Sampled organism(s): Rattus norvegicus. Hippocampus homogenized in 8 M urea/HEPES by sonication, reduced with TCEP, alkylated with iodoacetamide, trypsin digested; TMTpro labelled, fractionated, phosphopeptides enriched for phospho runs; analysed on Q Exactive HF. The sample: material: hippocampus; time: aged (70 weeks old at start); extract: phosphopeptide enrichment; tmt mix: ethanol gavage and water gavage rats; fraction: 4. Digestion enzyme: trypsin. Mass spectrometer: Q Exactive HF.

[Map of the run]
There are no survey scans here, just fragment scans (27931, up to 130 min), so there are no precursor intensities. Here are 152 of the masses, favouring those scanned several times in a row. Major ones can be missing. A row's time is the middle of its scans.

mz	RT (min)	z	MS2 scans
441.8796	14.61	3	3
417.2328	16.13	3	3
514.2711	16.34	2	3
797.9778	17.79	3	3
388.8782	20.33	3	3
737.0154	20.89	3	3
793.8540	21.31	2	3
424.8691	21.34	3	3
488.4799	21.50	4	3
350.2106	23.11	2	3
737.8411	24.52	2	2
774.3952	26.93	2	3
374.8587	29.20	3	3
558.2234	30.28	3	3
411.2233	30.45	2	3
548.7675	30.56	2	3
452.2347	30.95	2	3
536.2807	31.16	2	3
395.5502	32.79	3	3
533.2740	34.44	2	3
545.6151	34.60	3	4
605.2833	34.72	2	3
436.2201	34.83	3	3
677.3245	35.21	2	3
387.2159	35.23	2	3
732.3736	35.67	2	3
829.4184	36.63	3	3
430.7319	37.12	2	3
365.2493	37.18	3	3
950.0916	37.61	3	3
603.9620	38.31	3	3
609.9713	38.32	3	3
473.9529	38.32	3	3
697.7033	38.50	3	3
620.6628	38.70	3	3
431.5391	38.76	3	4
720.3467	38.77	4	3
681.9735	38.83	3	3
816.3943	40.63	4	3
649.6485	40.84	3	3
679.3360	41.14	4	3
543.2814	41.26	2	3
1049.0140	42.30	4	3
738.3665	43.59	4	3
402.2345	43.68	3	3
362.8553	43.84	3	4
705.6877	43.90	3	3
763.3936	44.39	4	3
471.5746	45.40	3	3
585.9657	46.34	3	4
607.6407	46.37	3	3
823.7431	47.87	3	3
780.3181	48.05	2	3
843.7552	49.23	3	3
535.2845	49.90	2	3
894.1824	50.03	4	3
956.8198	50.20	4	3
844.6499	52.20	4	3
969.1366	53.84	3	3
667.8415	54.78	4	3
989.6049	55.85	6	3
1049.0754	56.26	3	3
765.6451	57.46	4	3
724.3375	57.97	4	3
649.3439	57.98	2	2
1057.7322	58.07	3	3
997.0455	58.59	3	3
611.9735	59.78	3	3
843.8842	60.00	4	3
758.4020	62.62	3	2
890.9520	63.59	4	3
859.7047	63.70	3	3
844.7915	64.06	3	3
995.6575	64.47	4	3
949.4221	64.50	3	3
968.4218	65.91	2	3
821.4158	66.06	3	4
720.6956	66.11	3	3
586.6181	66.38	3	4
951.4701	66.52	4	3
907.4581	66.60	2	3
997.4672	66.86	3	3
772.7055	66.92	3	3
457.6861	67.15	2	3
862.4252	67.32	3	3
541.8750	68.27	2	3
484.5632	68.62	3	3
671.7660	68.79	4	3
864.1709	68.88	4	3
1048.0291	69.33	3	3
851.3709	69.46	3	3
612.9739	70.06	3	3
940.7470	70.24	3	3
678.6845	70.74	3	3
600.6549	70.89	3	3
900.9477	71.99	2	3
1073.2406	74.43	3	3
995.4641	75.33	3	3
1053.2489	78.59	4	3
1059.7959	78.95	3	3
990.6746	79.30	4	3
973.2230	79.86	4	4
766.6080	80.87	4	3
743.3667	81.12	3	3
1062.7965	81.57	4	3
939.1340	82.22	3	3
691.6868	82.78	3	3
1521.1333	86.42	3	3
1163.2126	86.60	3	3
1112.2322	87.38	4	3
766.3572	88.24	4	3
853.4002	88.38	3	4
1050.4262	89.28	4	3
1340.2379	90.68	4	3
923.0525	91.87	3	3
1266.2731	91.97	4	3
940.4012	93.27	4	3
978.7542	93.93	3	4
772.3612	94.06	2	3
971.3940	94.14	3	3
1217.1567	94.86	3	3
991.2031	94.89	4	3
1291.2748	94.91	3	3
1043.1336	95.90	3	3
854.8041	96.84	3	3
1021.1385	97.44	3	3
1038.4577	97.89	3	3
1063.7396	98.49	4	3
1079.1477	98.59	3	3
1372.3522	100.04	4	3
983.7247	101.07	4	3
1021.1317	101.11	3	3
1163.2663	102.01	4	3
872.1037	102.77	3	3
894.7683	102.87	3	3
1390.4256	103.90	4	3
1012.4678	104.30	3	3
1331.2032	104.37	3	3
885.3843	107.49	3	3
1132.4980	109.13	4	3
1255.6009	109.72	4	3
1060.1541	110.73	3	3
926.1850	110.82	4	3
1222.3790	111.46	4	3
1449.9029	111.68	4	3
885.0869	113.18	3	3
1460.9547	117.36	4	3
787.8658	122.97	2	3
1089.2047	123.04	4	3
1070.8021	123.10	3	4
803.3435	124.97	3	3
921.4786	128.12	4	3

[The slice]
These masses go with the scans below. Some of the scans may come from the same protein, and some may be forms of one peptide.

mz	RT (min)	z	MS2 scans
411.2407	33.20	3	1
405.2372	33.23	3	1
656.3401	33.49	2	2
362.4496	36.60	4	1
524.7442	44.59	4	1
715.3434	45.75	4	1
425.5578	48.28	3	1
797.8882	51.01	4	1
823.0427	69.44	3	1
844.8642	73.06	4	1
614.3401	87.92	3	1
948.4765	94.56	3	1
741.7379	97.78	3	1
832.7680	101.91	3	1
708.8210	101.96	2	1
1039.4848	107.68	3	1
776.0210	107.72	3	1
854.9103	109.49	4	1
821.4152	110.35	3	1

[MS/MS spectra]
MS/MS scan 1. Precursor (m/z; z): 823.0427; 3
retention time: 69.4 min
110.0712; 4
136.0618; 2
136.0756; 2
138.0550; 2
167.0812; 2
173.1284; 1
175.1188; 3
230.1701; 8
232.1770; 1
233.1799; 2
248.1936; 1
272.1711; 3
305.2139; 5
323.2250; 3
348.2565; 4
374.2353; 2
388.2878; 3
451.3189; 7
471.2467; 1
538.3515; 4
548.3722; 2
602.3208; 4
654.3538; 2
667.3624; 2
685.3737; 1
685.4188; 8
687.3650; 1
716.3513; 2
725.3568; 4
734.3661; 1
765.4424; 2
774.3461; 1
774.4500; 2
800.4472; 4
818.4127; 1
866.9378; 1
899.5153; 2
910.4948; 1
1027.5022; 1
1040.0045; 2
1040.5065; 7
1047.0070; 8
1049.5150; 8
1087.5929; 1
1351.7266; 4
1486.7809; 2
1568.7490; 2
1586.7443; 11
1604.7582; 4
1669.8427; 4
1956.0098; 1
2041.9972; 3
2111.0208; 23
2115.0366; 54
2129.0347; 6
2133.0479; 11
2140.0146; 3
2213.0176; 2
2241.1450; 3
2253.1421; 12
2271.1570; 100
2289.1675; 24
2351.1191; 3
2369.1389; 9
What each peak is:
685.4188 y3
451.3189 y1
305.2139 whole tag
538.3515 y2
800.4472 y4
602.3208 b4-H3PO4
1669.8427 y13-H3PO4
1486.7809 y10
899.5153 y5
1087.5929 y7
Best hit: (tmtpro)-GNGS(ph)GGS(ph)RENSTVDFSK(tmtpro) (high, 85%)

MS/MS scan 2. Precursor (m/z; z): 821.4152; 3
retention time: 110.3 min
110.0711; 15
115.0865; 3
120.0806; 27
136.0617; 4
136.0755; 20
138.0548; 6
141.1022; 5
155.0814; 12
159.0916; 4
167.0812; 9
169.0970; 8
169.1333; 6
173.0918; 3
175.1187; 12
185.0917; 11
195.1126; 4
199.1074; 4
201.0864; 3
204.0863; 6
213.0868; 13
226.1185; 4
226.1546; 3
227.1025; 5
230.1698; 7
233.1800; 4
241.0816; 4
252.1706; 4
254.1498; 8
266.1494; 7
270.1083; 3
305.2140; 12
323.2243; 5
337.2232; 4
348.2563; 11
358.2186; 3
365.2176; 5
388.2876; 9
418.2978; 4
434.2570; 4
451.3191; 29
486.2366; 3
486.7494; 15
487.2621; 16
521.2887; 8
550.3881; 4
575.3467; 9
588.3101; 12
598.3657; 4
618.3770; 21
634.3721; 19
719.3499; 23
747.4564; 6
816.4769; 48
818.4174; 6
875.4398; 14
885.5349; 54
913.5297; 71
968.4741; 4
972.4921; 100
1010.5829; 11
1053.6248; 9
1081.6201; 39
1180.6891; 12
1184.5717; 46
What each peak is:
972.4921 y10
913.5297 b6-H3PO4
816.4769 b5-H3PO4
1184.5717 y12
1081.6201 b8-H3PO4
719.3499 y7
634.3721 b3
487.2621 y5
486.7494 y10++
875.4398 y9
213.0868 int PD
1180.6891 b9-H3PO4
305.2140 whole tag
155.0814 int PG
588.3101 y6
175.1187 y1
185.0917 int PD-CO
1010.5829 b7-H3PO4
169.0970 int PA
254.1498 int PGV
521.2887 b2
266.1494 int PPA
818.4174 y8
747.4564 b4
141.1022 int PA-CO
365.2176 int PPAV
195.1126 int PP
434.2570 b1
199.1074 int TP
486.2366 int PGVMT
270.1083 int DPG
Best hit: (tmtpro)-ESLLS(ph)PPAVPDPGVMTPGSAR (very high, 99%)

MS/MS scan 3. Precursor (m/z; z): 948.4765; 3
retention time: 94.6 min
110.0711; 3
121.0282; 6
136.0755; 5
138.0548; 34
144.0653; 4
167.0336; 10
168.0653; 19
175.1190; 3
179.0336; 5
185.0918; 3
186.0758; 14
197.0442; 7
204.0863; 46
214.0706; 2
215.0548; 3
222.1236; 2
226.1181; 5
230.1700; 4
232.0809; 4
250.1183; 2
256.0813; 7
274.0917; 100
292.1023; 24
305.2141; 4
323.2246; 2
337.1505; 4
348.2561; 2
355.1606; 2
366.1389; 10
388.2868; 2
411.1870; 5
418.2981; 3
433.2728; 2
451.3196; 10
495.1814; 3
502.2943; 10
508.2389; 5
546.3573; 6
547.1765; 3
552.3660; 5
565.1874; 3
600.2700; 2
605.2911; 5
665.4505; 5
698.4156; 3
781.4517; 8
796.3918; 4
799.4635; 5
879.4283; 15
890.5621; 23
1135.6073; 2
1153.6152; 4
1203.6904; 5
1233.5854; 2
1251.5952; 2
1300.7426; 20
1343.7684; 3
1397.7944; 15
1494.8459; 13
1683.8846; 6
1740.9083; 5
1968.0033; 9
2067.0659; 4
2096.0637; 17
What each peak is:
890.5621 y5
1300.7426 y9
879.4283 b6-H2O
1397.7944 y10
1494.8459 y11
502.2943 b3-H3PO4
451.3196 y1
665.4505 y3
508.2389 int PPPTD
605.2911 int PPPPTD
799.4635 b6-H3PO4
552.3660 y2
1203.6904 y8
411.1870 int PPTD
796.3918 b5
305.2141 whole tag
698.4156 b5-H3PO4
600.2700 b3
433.2728 b2
1251.5952 b10-H3PO4
Best hit: (tmtpro)-GAS(ph)PVTPSST(ph)PPPPTDPQLTK(tmtpro) (very low, 35%); or (tmtpro)-GAS(ph)PVTPS(ph)STPPPPTDPQLTK(tmtpro) (very low, 25%); or (tmtpro)-GAS(ph)PVTPSS(ph)TPPPPTDPQLTK(tmtpro) (very low, 25%); or (tmtpro)-GAS(ph)PVT(ph)PSSTPPPPTDPQLTK(tmtpro) (very low, 10%)

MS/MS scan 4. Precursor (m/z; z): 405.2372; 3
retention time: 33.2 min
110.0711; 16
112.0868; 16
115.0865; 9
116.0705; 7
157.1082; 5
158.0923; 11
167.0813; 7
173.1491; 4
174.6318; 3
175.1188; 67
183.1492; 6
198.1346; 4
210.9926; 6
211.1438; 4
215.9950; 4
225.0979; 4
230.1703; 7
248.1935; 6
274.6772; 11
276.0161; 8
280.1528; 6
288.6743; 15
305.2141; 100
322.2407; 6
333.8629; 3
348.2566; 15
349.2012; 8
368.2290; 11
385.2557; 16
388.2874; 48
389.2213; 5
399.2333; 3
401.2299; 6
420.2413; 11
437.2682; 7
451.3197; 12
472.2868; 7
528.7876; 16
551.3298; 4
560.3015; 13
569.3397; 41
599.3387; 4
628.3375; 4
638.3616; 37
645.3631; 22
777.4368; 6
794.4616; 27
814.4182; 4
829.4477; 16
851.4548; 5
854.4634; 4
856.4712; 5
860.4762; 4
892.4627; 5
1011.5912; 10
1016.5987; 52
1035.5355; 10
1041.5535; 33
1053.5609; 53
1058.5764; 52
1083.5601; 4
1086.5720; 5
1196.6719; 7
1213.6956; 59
What each peak is:
305.2141 whole tag
175.1188 y1
1213.6956 prec
569.3397 y5
638.3616 y6
794.4616 y7
645.3631 b3
829.4477 b5
385.2557 y3
112.0868 imm(R-NH3)
288.6743 b2++
420.2413 b1
158.0923 y1-NH3
368.2290 y3-NH3
472.2868 y4
777.4368 y7-NH3
389.2213 y7-NH3++
157.1082 y1-H2O
551.3298 y5-H2O
628.3375 b3-NH3
399.2333 prec-H2O+++
Best hit: (tmtpro)-DRS(-h2o)PSPLR (high, 90%)

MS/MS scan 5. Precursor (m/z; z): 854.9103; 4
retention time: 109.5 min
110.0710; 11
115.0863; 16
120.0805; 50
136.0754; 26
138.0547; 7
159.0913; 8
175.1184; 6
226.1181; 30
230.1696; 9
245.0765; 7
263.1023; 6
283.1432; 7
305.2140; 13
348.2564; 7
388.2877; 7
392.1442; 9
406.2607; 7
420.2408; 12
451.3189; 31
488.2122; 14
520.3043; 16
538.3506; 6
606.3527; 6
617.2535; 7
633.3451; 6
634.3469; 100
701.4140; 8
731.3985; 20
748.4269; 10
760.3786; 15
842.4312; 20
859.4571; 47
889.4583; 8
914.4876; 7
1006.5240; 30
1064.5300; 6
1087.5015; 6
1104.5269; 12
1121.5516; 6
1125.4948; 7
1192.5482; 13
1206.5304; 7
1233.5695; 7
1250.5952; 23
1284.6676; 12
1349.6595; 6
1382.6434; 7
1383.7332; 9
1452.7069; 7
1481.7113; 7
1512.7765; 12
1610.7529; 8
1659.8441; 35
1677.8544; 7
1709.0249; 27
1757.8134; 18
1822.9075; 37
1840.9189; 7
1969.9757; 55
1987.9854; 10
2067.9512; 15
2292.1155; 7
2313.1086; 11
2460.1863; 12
What each peak is:
634.3469 b3
1969.9757 y13-H3PO4
120.0805 imm(F)
859.4571 b5
1822.9075 y12-H3PO4
1659.8441 y11-H3PO4
451.3189 y1
226.1181 int PQ
1006.5240 b6
136.0754 imm(Y)
1250.5952 b8
842.4312 b5-NH3
731.3985 b4
1757.8134 y11
520.3043 b2
2067.9512 y13
488.2122 int PQFD
305.2140 whole tag
2460.1863 y17-H3PO4
1104.5269 b7-NH3
1512.7765 y10-H3PO4
1284.6676 y8-H3PO4
2313.1086 y16-H3PO4
1383.7332 y9-H3PO4
392.1442 int FDE
701.4140 y3
1610.7529 y10
1382.6434 y8
245.0765 int DE
1233.5695 b8-NH3
1481.7113 y9
1125.4948 y6
406.2607 b1
617.2535 int PQFDE
2292.1155 b16
1121.5516 b7
538.3506 y2
1349.6595 b9
263.1023 int FD
606.3527 a3
Best hit: (tmtpro)-TNNPQFDEVFYFEVTRPC(cam)S(ph)YSK(tmtpro) (high, 95%)

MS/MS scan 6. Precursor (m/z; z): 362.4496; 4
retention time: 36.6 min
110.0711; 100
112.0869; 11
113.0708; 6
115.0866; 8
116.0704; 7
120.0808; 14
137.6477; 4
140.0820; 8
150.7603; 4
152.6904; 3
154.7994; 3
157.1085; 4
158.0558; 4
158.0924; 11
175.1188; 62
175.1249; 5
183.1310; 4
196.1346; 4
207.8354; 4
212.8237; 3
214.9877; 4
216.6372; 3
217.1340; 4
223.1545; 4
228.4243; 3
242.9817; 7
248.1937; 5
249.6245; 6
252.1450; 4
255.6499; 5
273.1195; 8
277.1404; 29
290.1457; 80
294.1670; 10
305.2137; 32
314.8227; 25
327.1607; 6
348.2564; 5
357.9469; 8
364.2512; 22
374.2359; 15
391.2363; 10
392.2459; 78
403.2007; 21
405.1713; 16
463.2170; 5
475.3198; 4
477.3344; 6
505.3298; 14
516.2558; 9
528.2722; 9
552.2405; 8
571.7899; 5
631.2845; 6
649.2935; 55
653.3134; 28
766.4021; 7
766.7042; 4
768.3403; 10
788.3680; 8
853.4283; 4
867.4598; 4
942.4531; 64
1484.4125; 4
What each peak is:
110.0711 imm(H)
290.1457 y2
392.2459 b1
942.4531 y7
175.1188 y1
649.2935 y5
305.2137 whole tag
314.8227 y7+++
364.2512 a1
403.2007 y6++
405.1713 y3
120.0808 imm(F)
505.3298 b2
112.0869 imm(R-NH3)
158.0924 y1-NH3
294.1670 int HR
391.2363 b4-NH3++
516.2558 int RPFD
528.2722 y8++
788.3680 y6-NH3
273.1195 y2-NH3
357.9469 prec-H2O++++
552.2405 y4
631.2845 y5-H2O
477.3344 a2
463.2170 y7-NH3++
157.1085 y1-H2O
Best hit: (tmtpro)-SLHRPFDDR (very high, 99%)

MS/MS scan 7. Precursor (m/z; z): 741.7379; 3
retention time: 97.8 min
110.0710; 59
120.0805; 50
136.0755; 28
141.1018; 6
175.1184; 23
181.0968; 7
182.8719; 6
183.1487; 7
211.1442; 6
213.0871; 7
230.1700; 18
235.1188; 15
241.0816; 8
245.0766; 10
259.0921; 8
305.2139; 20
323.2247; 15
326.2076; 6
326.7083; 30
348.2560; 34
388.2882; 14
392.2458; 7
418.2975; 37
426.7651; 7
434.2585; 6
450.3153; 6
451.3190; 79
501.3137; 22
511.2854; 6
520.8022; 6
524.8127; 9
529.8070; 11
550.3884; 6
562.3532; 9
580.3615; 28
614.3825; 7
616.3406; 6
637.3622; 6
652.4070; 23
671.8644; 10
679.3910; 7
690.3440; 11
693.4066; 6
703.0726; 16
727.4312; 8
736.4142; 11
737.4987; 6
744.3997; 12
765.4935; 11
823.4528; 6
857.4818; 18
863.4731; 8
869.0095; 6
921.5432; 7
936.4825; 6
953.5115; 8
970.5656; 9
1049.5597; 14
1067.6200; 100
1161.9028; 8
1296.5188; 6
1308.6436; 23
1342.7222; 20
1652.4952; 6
What each peak is:
1067.6200 y10
110.0710 imm(H)
418.2975 b1
326.7083 b3++
175.1184 y1
652.4070 b3
501.3137 y5
305.2139 whole tag
857.4818 y8
744.3997 y7
529.8070 b7-H3PO4++
765.4935 b4
970.5656 y9
426.7651 b5++
921.5432 b6-H3PO4
737.4987 a4
616.3406 y6
Best hit: (tmtpro)-LPHISS(ph)HPLLQDLAAAR (high, 90%); or (tmtpro)-LPHIS(ph)SHPLLQDLAAAR (very low, 5%)

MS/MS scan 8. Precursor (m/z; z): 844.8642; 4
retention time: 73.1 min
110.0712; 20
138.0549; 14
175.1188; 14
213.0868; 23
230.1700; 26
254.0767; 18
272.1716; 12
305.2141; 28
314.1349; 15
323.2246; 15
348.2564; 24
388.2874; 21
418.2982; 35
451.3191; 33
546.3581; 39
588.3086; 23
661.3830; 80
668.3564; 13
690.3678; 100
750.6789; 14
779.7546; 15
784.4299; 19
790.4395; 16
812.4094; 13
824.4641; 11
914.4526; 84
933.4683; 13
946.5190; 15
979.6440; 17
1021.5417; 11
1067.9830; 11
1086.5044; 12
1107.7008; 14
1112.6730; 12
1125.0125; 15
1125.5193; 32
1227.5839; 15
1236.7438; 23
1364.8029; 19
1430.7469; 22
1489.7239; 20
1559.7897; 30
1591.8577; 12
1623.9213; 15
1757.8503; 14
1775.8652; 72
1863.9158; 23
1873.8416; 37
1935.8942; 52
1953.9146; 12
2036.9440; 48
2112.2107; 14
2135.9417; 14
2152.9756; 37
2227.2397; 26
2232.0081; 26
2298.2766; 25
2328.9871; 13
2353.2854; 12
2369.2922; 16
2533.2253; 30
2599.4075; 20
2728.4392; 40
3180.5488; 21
What each peak is:
690.3678 y6
661.3830 b3
1775.8652 y16-H3PO4
1935.8942 y17-H3PO4
2036.9440 y18-H3PO4
546.3581 b2
1873.8416 y16
418.2982 b1
1125.5193 y20-H3PO4++ M+1
1559.7897 y14-H3PO4
305.2141 whole tag
1430.7469 y13-H3PO4
110.0712 imm(H)
314.1349 int PDT
1125.0125 y20-H3PO4++
175.1188 y1
2328.9871 y20-H2O
272.1716 y2
Best hit: (tmtpro)-LQDS(ph)SDPDTC(cam)SEEEVSSRLS(ph)PPHSPR (very low, 30%); or (tmtpro)-LQDSS(ph)DPDTC(cam)SEEEVSSRLS(ph)PPHSPR (very low, 25%); or (tmtpro)-LQDS(ph)SDPDTC(cam)SEEEVSS(ph)RLSPPHSPR (very low, 5%); or (tmtpro)-LQDS(ph)SDPDTC(cam)SEEEVS(ph)SRLSPPHSPR (very low, 5%)

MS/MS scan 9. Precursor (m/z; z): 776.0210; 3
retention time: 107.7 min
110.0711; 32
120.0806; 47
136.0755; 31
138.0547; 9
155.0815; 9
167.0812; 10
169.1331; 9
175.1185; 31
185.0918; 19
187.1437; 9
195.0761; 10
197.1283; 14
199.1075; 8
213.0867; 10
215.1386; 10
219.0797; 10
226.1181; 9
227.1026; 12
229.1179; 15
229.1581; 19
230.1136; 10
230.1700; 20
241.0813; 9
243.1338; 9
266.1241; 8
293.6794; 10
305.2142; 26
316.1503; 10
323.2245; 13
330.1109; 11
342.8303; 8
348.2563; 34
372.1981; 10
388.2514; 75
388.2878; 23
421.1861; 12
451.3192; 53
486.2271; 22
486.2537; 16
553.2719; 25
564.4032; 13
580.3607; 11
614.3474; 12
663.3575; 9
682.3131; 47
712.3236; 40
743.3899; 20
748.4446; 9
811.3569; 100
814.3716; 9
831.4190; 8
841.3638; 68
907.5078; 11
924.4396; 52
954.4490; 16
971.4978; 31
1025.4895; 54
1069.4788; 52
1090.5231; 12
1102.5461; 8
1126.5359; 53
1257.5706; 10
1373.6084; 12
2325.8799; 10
What each peak is:
811.3569 y7
841.3638 b4
1025.4895 y9
1126.5359 y10
924.4396 y8
1069.4788 b6
682.3131 y6
120.0806 imm(F)
712.3236 b3
175.1185 y1
971.4978 b6-H3PO4
305.2142 whole tag
553.2719 y5
486.2271 b1
743.3899 b4-H3PO4
954.4490 b5
229.1179 int ID
197.1283 int TL-H2O
614.3474 b3-H3PO4
227.1026 int PE
215.1386 int TL
1257.5706 y11
187.1437 int TL-CO
243.1338 int EI
1102.5461 b7-H3PO4
199.1075 int PE-CO
Best hit: (tmtpro)-T(ph)PEEIDMTTLEESSGFR (very high, 99%)

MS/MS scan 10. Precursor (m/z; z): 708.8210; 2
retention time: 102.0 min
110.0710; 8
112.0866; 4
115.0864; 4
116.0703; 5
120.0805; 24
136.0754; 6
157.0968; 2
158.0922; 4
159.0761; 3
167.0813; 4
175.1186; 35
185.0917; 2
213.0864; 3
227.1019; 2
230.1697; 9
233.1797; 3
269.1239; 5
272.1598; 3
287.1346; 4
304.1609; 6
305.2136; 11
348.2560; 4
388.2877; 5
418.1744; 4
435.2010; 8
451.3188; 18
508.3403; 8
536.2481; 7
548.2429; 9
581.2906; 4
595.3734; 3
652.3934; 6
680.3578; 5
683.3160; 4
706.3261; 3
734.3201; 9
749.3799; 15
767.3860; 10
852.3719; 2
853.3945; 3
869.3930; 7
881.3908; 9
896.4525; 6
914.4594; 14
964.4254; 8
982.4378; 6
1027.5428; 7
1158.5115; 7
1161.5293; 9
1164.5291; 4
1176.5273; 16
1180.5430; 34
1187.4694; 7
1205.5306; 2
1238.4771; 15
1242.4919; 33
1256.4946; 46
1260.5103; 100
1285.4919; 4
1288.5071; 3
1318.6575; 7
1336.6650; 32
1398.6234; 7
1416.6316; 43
What each peak is:
1416.6316 prec
175.1186 y1
120.0805 imm(F)
305.2136 whole tag
881.3908 b3
734.3201 b2
548.2429 b1
435.2010 y3
964.4254 b4-H2O
536.2481 y4
869.3930 y6
136.0754 imm(Y)
982.4378 b4
304.1609 y2
158.0922 y1-NH3
287.1346 y2-NH3
418.1744 y3-NH3
112.0866 imm(R-NH3)
683.3160 y5
853.3945 a3
706.3261 a2
852.3719 y6-NH3
Best hit: (tmtpro)-Y(ph)WFTMER (very high, 99%)

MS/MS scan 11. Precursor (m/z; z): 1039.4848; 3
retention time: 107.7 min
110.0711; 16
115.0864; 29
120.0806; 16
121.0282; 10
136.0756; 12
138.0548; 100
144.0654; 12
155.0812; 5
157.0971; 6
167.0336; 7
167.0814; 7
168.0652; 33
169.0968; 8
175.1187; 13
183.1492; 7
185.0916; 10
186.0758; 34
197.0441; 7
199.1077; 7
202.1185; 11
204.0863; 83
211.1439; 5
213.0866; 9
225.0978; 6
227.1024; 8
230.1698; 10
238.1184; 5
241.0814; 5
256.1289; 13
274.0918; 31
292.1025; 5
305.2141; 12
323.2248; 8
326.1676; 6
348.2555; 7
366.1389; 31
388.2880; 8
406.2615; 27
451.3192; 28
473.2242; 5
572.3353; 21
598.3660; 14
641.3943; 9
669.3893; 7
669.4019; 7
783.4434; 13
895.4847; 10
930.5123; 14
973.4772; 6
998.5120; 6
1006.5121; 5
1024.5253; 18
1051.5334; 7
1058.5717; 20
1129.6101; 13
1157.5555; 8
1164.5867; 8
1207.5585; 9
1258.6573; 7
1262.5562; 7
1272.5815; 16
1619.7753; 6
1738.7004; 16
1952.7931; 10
What each peak is:
1272.5815 y12
175.1187 y1
305.2141 whole tag
Best hit: (tmtpro)-LDLTS(ph)LNEESVMQPEGENADSQAVR (very low, 25%); or (tmtpro)-LDLT(ph)SLNEESVMQPEGENADSQAVR (very low, 25%); or (tmtpro)-LNFTDEWS(ph)STASSSRGNGSHC(cam)K(tmtpro) (very low, 15%); or (tmtpro)-LDLTSLNEES(ph)VMQPEGENADSQAVR (very low, 5%)

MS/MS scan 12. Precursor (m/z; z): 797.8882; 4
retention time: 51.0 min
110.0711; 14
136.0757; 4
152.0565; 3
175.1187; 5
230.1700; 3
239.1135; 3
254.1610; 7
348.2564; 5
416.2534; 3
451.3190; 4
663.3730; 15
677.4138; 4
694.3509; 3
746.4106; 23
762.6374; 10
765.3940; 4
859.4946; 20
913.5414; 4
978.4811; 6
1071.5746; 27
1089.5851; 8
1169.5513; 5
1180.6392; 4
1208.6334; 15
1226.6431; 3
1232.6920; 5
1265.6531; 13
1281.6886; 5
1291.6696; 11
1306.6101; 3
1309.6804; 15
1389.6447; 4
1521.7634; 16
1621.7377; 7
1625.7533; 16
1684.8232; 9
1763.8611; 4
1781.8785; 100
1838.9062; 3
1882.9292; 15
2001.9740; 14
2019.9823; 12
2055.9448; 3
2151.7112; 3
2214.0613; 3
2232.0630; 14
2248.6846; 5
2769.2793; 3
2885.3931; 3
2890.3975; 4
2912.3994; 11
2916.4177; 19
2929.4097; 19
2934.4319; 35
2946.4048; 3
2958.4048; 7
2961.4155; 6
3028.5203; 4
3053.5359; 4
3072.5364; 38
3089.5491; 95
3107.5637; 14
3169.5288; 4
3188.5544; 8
What each peak is:
1781.8785 y12
1071.5746 b7-H3PO4
746.4106 b4-H3PO4
859.4946 b5-H3PO4
1521.7634 y10
663.3730 b3
1309.6804 b9-H3PO4
1882.9292 y13
1208.6334 b8-H3PO4
110.0711 imm(H)
2001.9740 y14-H2O
2232.0630 y16
2019.9823 y14
1684.8232 y11
254.1610 int PR
1169.5513 b7
1232.6920 y8
1763.8611 y12-H2O
677.4138 y3
451.3190 y1
1389.6447 b9-H2O
136.0757 imm(Y)
913.5414 y5-NH3
1306.6101 b8
239.1135 int HT
2214.0613 y16-H2O
Best hit: (tmtpro)-RSDT(ph)LPDHTPYC(cam)ESSQPRPEK(tmtpro) (high, 90%)

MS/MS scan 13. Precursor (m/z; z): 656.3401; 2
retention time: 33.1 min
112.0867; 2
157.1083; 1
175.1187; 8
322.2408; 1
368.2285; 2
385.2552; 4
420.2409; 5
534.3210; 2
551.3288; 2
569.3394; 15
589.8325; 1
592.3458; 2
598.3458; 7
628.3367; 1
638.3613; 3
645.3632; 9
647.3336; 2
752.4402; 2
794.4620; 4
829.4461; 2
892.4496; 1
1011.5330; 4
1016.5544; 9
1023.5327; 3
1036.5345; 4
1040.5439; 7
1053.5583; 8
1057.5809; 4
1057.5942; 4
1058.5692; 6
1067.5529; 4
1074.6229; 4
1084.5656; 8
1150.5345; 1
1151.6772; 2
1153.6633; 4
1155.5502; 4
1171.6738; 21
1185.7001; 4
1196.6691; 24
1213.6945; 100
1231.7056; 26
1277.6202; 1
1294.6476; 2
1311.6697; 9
Compared with scan 4, this peptide measures about 97.98 Da heavier. The peaks in common include that scan's b1, y1, y3 and y5.
What each peak is:
569.3394 y5
1311.6697 prec
645.3632 b3-H3PO4
175.1187 y1
420.2409 b1
385.2552 y3
794.4620 y7-H3PO4
638.3613 y6-H3PO4
112.0867 imm(R-NH3)
551.3288 y5-H2O
368.2285 y3-NH3
647.3336 prec-H2O++
829.4461 b5-H3PO4
157.1083 y1-H2O
Best hit: (tmtpro)-DRS(ph)PSPLR (very high, 98%)

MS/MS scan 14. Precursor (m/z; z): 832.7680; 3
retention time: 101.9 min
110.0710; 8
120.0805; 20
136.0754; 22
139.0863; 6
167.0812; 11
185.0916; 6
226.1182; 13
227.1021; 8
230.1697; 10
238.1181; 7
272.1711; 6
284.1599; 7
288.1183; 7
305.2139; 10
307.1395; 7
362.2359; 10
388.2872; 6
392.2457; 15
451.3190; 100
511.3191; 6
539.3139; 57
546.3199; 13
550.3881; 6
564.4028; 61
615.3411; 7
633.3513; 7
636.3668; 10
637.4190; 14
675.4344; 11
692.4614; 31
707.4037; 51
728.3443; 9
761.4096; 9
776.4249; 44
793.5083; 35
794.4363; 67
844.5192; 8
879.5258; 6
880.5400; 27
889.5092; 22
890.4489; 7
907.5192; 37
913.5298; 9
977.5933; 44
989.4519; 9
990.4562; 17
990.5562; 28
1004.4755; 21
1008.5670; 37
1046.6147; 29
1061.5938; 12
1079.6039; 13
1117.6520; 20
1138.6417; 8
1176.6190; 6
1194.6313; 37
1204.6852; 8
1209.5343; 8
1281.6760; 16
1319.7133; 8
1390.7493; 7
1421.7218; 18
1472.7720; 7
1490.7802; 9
What each peak is:
451.3190 y1
794.4363 b5
564.4028 y2
539.3139 b2
707.4037 b4
977.5933 y6
776.4249 b5-H2O
1008.5670 b7
1194.6313 b9
907.5192 b6
793.5083 y4
692.4614 y3
1046.6147 y7-H3PO4
990.5562 b7-H2O
880.5400 y5
889.5092 b6-H2O
120.0805 imm(F)
1117.6520 y8-H3PO4
1421.7218 b12-H3PO4
392.2457 b1
1079.6039 b8
1061.5938 b8-H2O
675.4344 y3-NH3
167.0812 int PS-H2O
305.2139 whole tag
636.3668 b3
1319.7133 y10-H3PO4
1204.6852 y9-H3PO4
1390.7493 y11-H3PO4
288.1183 int TAD
1176.6190 b9-H2O
511.3191 a2
185.0916 int PS
879.5258 a6
Best hit: (tmtpro)-SFPASLTADSAS(ph)PSTQLK(tmtpro) (very high, 99%)

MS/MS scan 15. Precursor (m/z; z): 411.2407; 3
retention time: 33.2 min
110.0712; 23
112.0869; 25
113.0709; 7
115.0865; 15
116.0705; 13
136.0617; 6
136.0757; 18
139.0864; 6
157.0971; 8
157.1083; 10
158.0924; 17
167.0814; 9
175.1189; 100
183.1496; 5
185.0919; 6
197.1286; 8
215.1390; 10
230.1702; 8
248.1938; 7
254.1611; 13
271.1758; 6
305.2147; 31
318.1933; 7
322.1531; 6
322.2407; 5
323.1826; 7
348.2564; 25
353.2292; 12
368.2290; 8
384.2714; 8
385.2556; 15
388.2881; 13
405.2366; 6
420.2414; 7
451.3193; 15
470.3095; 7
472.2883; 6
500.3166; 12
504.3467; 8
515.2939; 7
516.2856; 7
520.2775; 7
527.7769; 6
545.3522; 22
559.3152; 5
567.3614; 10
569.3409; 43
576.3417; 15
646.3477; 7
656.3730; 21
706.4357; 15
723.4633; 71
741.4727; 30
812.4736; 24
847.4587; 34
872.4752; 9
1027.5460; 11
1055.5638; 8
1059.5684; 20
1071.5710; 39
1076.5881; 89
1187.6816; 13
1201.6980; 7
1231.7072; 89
Compared with scan 4, this peptide measures about 18.01 Da heavier. Shared peaks include that scan's b1, y1, y3, y4 and y5. Shifted by that mass: that scan's b5 to 847.4587, y6 to 656.3730, y7 to 812.4736.
What each peak is:
175.1189 y1
1231.7072 prec
569.3409 y5
847.4587 b5
305.2147 whole tag
112.0869 imm(R-NH3)
812.4736 y7
656.3730 y6
158.0924 y1-NH3
576.3417 b2
385.2556 y3
157.1083 y1-H2O
368.2290 y3-NH3
646.3477 b3-NH3
420.2414 b1
323.1826 b3-H2O++
472.2883 y4
271.1758 y2-NH3
405.2366 prec-H2O+++
559.3152 b2-NH3
Best hit: (tmtpro)-DRSPSPLR (very high, 99%)

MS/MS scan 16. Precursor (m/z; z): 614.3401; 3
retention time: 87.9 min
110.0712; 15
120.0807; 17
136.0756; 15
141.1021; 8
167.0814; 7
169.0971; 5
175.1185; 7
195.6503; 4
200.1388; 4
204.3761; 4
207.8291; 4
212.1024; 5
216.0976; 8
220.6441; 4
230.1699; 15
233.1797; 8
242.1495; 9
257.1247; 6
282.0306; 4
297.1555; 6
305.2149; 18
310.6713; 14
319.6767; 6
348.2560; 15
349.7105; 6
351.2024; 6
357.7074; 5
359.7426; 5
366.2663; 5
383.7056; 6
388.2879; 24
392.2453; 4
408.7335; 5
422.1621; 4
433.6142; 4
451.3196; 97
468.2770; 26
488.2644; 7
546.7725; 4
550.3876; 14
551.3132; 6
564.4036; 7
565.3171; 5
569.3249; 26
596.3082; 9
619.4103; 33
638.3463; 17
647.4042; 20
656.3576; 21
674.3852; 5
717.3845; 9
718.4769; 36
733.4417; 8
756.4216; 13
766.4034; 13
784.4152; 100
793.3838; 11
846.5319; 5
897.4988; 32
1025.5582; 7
What each peak is:
784.4152 b4
451.3196 y1
718.4769 y4-H3PO4
619.4103 y3-H3PO4
897.4988 b5
569.3249 b2
468.2770 b1
656.3576 b3
305.2149 whole tag
638.3463 b3-H2O
136.0756 imm(Y)
550.3876 y2
766.4034 b4-H2O
756.4216 a4
242.1495 int QL
717.3845 y3
216.0976 int SQ
1025.5582 b6
551.3132 b2-H2O
359.7426 y4-H3PO4++
408.7335 y4++
846.5319 y5-H3PO4
Best hit: (tmtpro)-YTSQLQVS(ph)VK(tmtpro) (very high, 99%)

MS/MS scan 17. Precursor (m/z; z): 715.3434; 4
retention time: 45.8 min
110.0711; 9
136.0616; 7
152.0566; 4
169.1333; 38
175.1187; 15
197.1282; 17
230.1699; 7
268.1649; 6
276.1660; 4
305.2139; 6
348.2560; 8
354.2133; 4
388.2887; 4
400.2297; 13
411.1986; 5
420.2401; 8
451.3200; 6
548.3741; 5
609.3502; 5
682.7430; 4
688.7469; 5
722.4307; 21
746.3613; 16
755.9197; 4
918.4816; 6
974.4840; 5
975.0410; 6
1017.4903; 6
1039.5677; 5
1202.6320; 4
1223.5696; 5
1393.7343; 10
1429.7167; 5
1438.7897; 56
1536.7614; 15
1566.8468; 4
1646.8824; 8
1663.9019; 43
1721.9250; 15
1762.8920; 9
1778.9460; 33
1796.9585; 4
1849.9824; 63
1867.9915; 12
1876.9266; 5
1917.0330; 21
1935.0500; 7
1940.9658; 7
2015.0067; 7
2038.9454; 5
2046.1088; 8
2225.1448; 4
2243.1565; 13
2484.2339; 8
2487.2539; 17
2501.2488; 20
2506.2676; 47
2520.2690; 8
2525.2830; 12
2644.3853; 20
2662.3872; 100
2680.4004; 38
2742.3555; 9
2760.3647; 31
What each peak is:
722.4307 y6
746.3613 b5
175.1187 y1
110.0711 imm(H)
420.2401 b1
2015.0067 y14-H3PO4
305.2139 whole tag
1017.4903 b7
1223.5696 b16++
609.3502 y5
2038.9454 b13-H3PO4
276.1660 y2
Best hit: (tmtpro)-DGPGDDRHS(ph)TK(tmtpro)S(ph)DLPVHTR (low, 50%); or (tmtpro)-DGPGDDRHST(ph)K(tmtpro)S(ph)DLPVHTR (very low, 20%); or (tmtpro)-DGPGDDRHS(ph)T(ph)K(tmtpro)SDLPVHTR (very low, 20%)

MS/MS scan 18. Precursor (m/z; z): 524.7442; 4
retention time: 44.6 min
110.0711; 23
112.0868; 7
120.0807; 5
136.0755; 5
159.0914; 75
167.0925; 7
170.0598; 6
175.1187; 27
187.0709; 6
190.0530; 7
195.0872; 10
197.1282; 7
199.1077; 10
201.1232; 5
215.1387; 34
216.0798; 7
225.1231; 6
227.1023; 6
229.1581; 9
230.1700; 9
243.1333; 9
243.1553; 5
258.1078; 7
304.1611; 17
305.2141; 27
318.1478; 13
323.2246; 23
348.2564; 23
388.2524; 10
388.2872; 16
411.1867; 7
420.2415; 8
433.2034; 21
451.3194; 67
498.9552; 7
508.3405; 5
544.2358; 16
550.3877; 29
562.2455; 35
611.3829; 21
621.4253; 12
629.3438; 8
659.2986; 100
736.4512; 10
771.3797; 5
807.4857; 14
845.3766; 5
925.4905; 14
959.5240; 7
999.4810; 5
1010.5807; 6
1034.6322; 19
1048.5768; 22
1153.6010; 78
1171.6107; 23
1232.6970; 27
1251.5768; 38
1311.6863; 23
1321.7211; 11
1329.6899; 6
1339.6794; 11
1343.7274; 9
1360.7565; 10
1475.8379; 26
What each peak is:
659.2986 y5
1153.6010 b9-H3PO4
159.0914 imm(W)
1251.5768 b9
562.2455 y4
175.1187 y1
305.2141 whole tag
110.0711 imm(H)
433.2034 y3
304.1611 y2
544.2358 y4-H2O
925.4905 b7-H3PO4
1339.6794 b10-H3PO4
195.0872 int HG
199.1077 int PE-CO
112.0868 imm(R-NH3)
167.0925 int HG-CO
227.1023 int PE
845.3766 y6
Best hit: (tmtpro)-GHGSRGS(ph)LDWPEEER (low, 60%); or (tmtpro)-GHGS(ph)RGSLDWPEEER (very low, 35%)

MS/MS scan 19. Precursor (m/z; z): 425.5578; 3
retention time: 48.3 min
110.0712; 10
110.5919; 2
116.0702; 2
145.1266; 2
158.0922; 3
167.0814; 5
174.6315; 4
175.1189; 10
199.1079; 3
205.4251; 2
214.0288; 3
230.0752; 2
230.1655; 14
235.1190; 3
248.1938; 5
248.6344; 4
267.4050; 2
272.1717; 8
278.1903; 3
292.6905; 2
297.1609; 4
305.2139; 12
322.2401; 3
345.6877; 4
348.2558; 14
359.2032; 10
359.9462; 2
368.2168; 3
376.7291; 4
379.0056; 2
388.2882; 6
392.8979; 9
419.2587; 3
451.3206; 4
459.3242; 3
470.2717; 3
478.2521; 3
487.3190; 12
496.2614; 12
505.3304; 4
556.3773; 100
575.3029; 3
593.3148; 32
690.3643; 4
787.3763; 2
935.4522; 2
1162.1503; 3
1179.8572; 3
What each peak is:
593.3148 y5
496.2614 y4
305.2139 whole tag
487.3190 b2-H3PO4
175.1189 y1
359.2032 y3
110.0712 imm(H)
392.8979 prec-H3PO4+++
272.1717 y2
297.1609 y5++
248.6344 y4++
690.3643 y6
345.6877 y6++
575.3029 y5-H2O
478.2521 y4-H2O
158.0922 y1-NH3
Best hit: (tmtpro)-LS(ph)PPHSPR (very high, 99%)

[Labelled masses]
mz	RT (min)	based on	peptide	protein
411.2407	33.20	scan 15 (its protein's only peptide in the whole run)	(tmtpro)-DRSPSPLR	Carhsp1 (rests on one peptide)
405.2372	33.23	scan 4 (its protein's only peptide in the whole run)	(tmtpro)-DRS(-h2o)PSPLR	Carhsp1 (rests on one peptide)
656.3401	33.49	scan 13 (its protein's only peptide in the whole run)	(tmtpro)-DRS(ph)PSPLR	Carhsp1 (rests on one peptide)
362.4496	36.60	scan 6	(tmtpro)-SLHRPFDDR	Arhgef2
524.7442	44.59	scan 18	(tmtpro)-GHGSRGS(ph)LDWPEEER (site uncertain)	Cep170b
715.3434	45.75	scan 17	(tmtpro)-DGPGDDRHS(ph)TK(tmtpro)S(ph)DLPVHTR (site uncertain)	Cep170b
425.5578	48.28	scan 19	(tmtpro)-LS(ph)PPHSPR	Arhgef2
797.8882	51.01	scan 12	(tmtpro)-RSDT(ph)LPDHTPYC(cam)ESSQPRPEK(tmtpro)	Cep170b
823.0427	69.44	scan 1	(tmtpro)-GNGS(ph)GGS(ph)RENSTVDFSK(tmtpro)	Slc4a7
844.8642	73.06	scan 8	(tmtpro)-LQDS(ph)SDPDTC(cam)SEEEVSSRLS(ph)PPHSPR (only a guess)	Arhgef2, if the peptide is right
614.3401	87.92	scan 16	(tmtpro)-YTSQLQVS(ph)VK(tmtpro)	Cep170b
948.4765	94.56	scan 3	(tmtpro)-GAS(ph)PVTPSST(ph)PPPPTDPQLTK(tmtpro) (site uncertain)	Cep170b
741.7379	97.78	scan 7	(tmtpro)-LPHISS(ph)HPLLQDLAAAR (site uncertain)	Cep170b
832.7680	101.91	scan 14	(tmtpro)-SFPASLTADSAS(ph)PSTQLK(tmtpro)	Rps6kc1
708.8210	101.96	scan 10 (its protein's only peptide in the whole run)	(tmtpro)-Y(ph)WFTMER	Atp6ap1 (rests on one peptide)
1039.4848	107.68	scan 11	(tmtpro)-LDLTS(ph)LNEESVMQPEGENADSQAVR (only a guess)	Rps6kc1, if the peptide is right
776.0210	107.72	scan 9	(tmtpro)-T(ph)PEEIDMTTLEESSGFR	Rasgrf1
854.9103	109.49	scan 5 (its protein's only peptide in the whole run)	(tmtpro)-TNNPQFDEVFYFEVTRPC(cam)S(ph)YSK(tmtpro)	Rasa3 (rests on one peptide)
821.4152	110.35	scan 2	(tmtpro)-ESLLS(ph)PPAVPDPGVMTPGSAR	Cep170b

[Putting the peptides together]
- Scans 2, 3, 7, 12, 16, 17 and 18: 7 peptides of Centrosomal protein 170B (Cep170b, D4A1G8). These scans cover residues 115-124, 130-150, 329-347, 532-552, 877-893, 977-997 and 1026-1040 of its 1575 residues.
- Scans 6 and 19: 2 peptides of Rho guanine nucleotide exchange factor 2 (Arhgef2, Q5FVC2). These scans cover residues 916-924 and 954-961 of its 985 residues. Scan 8 may belong here too.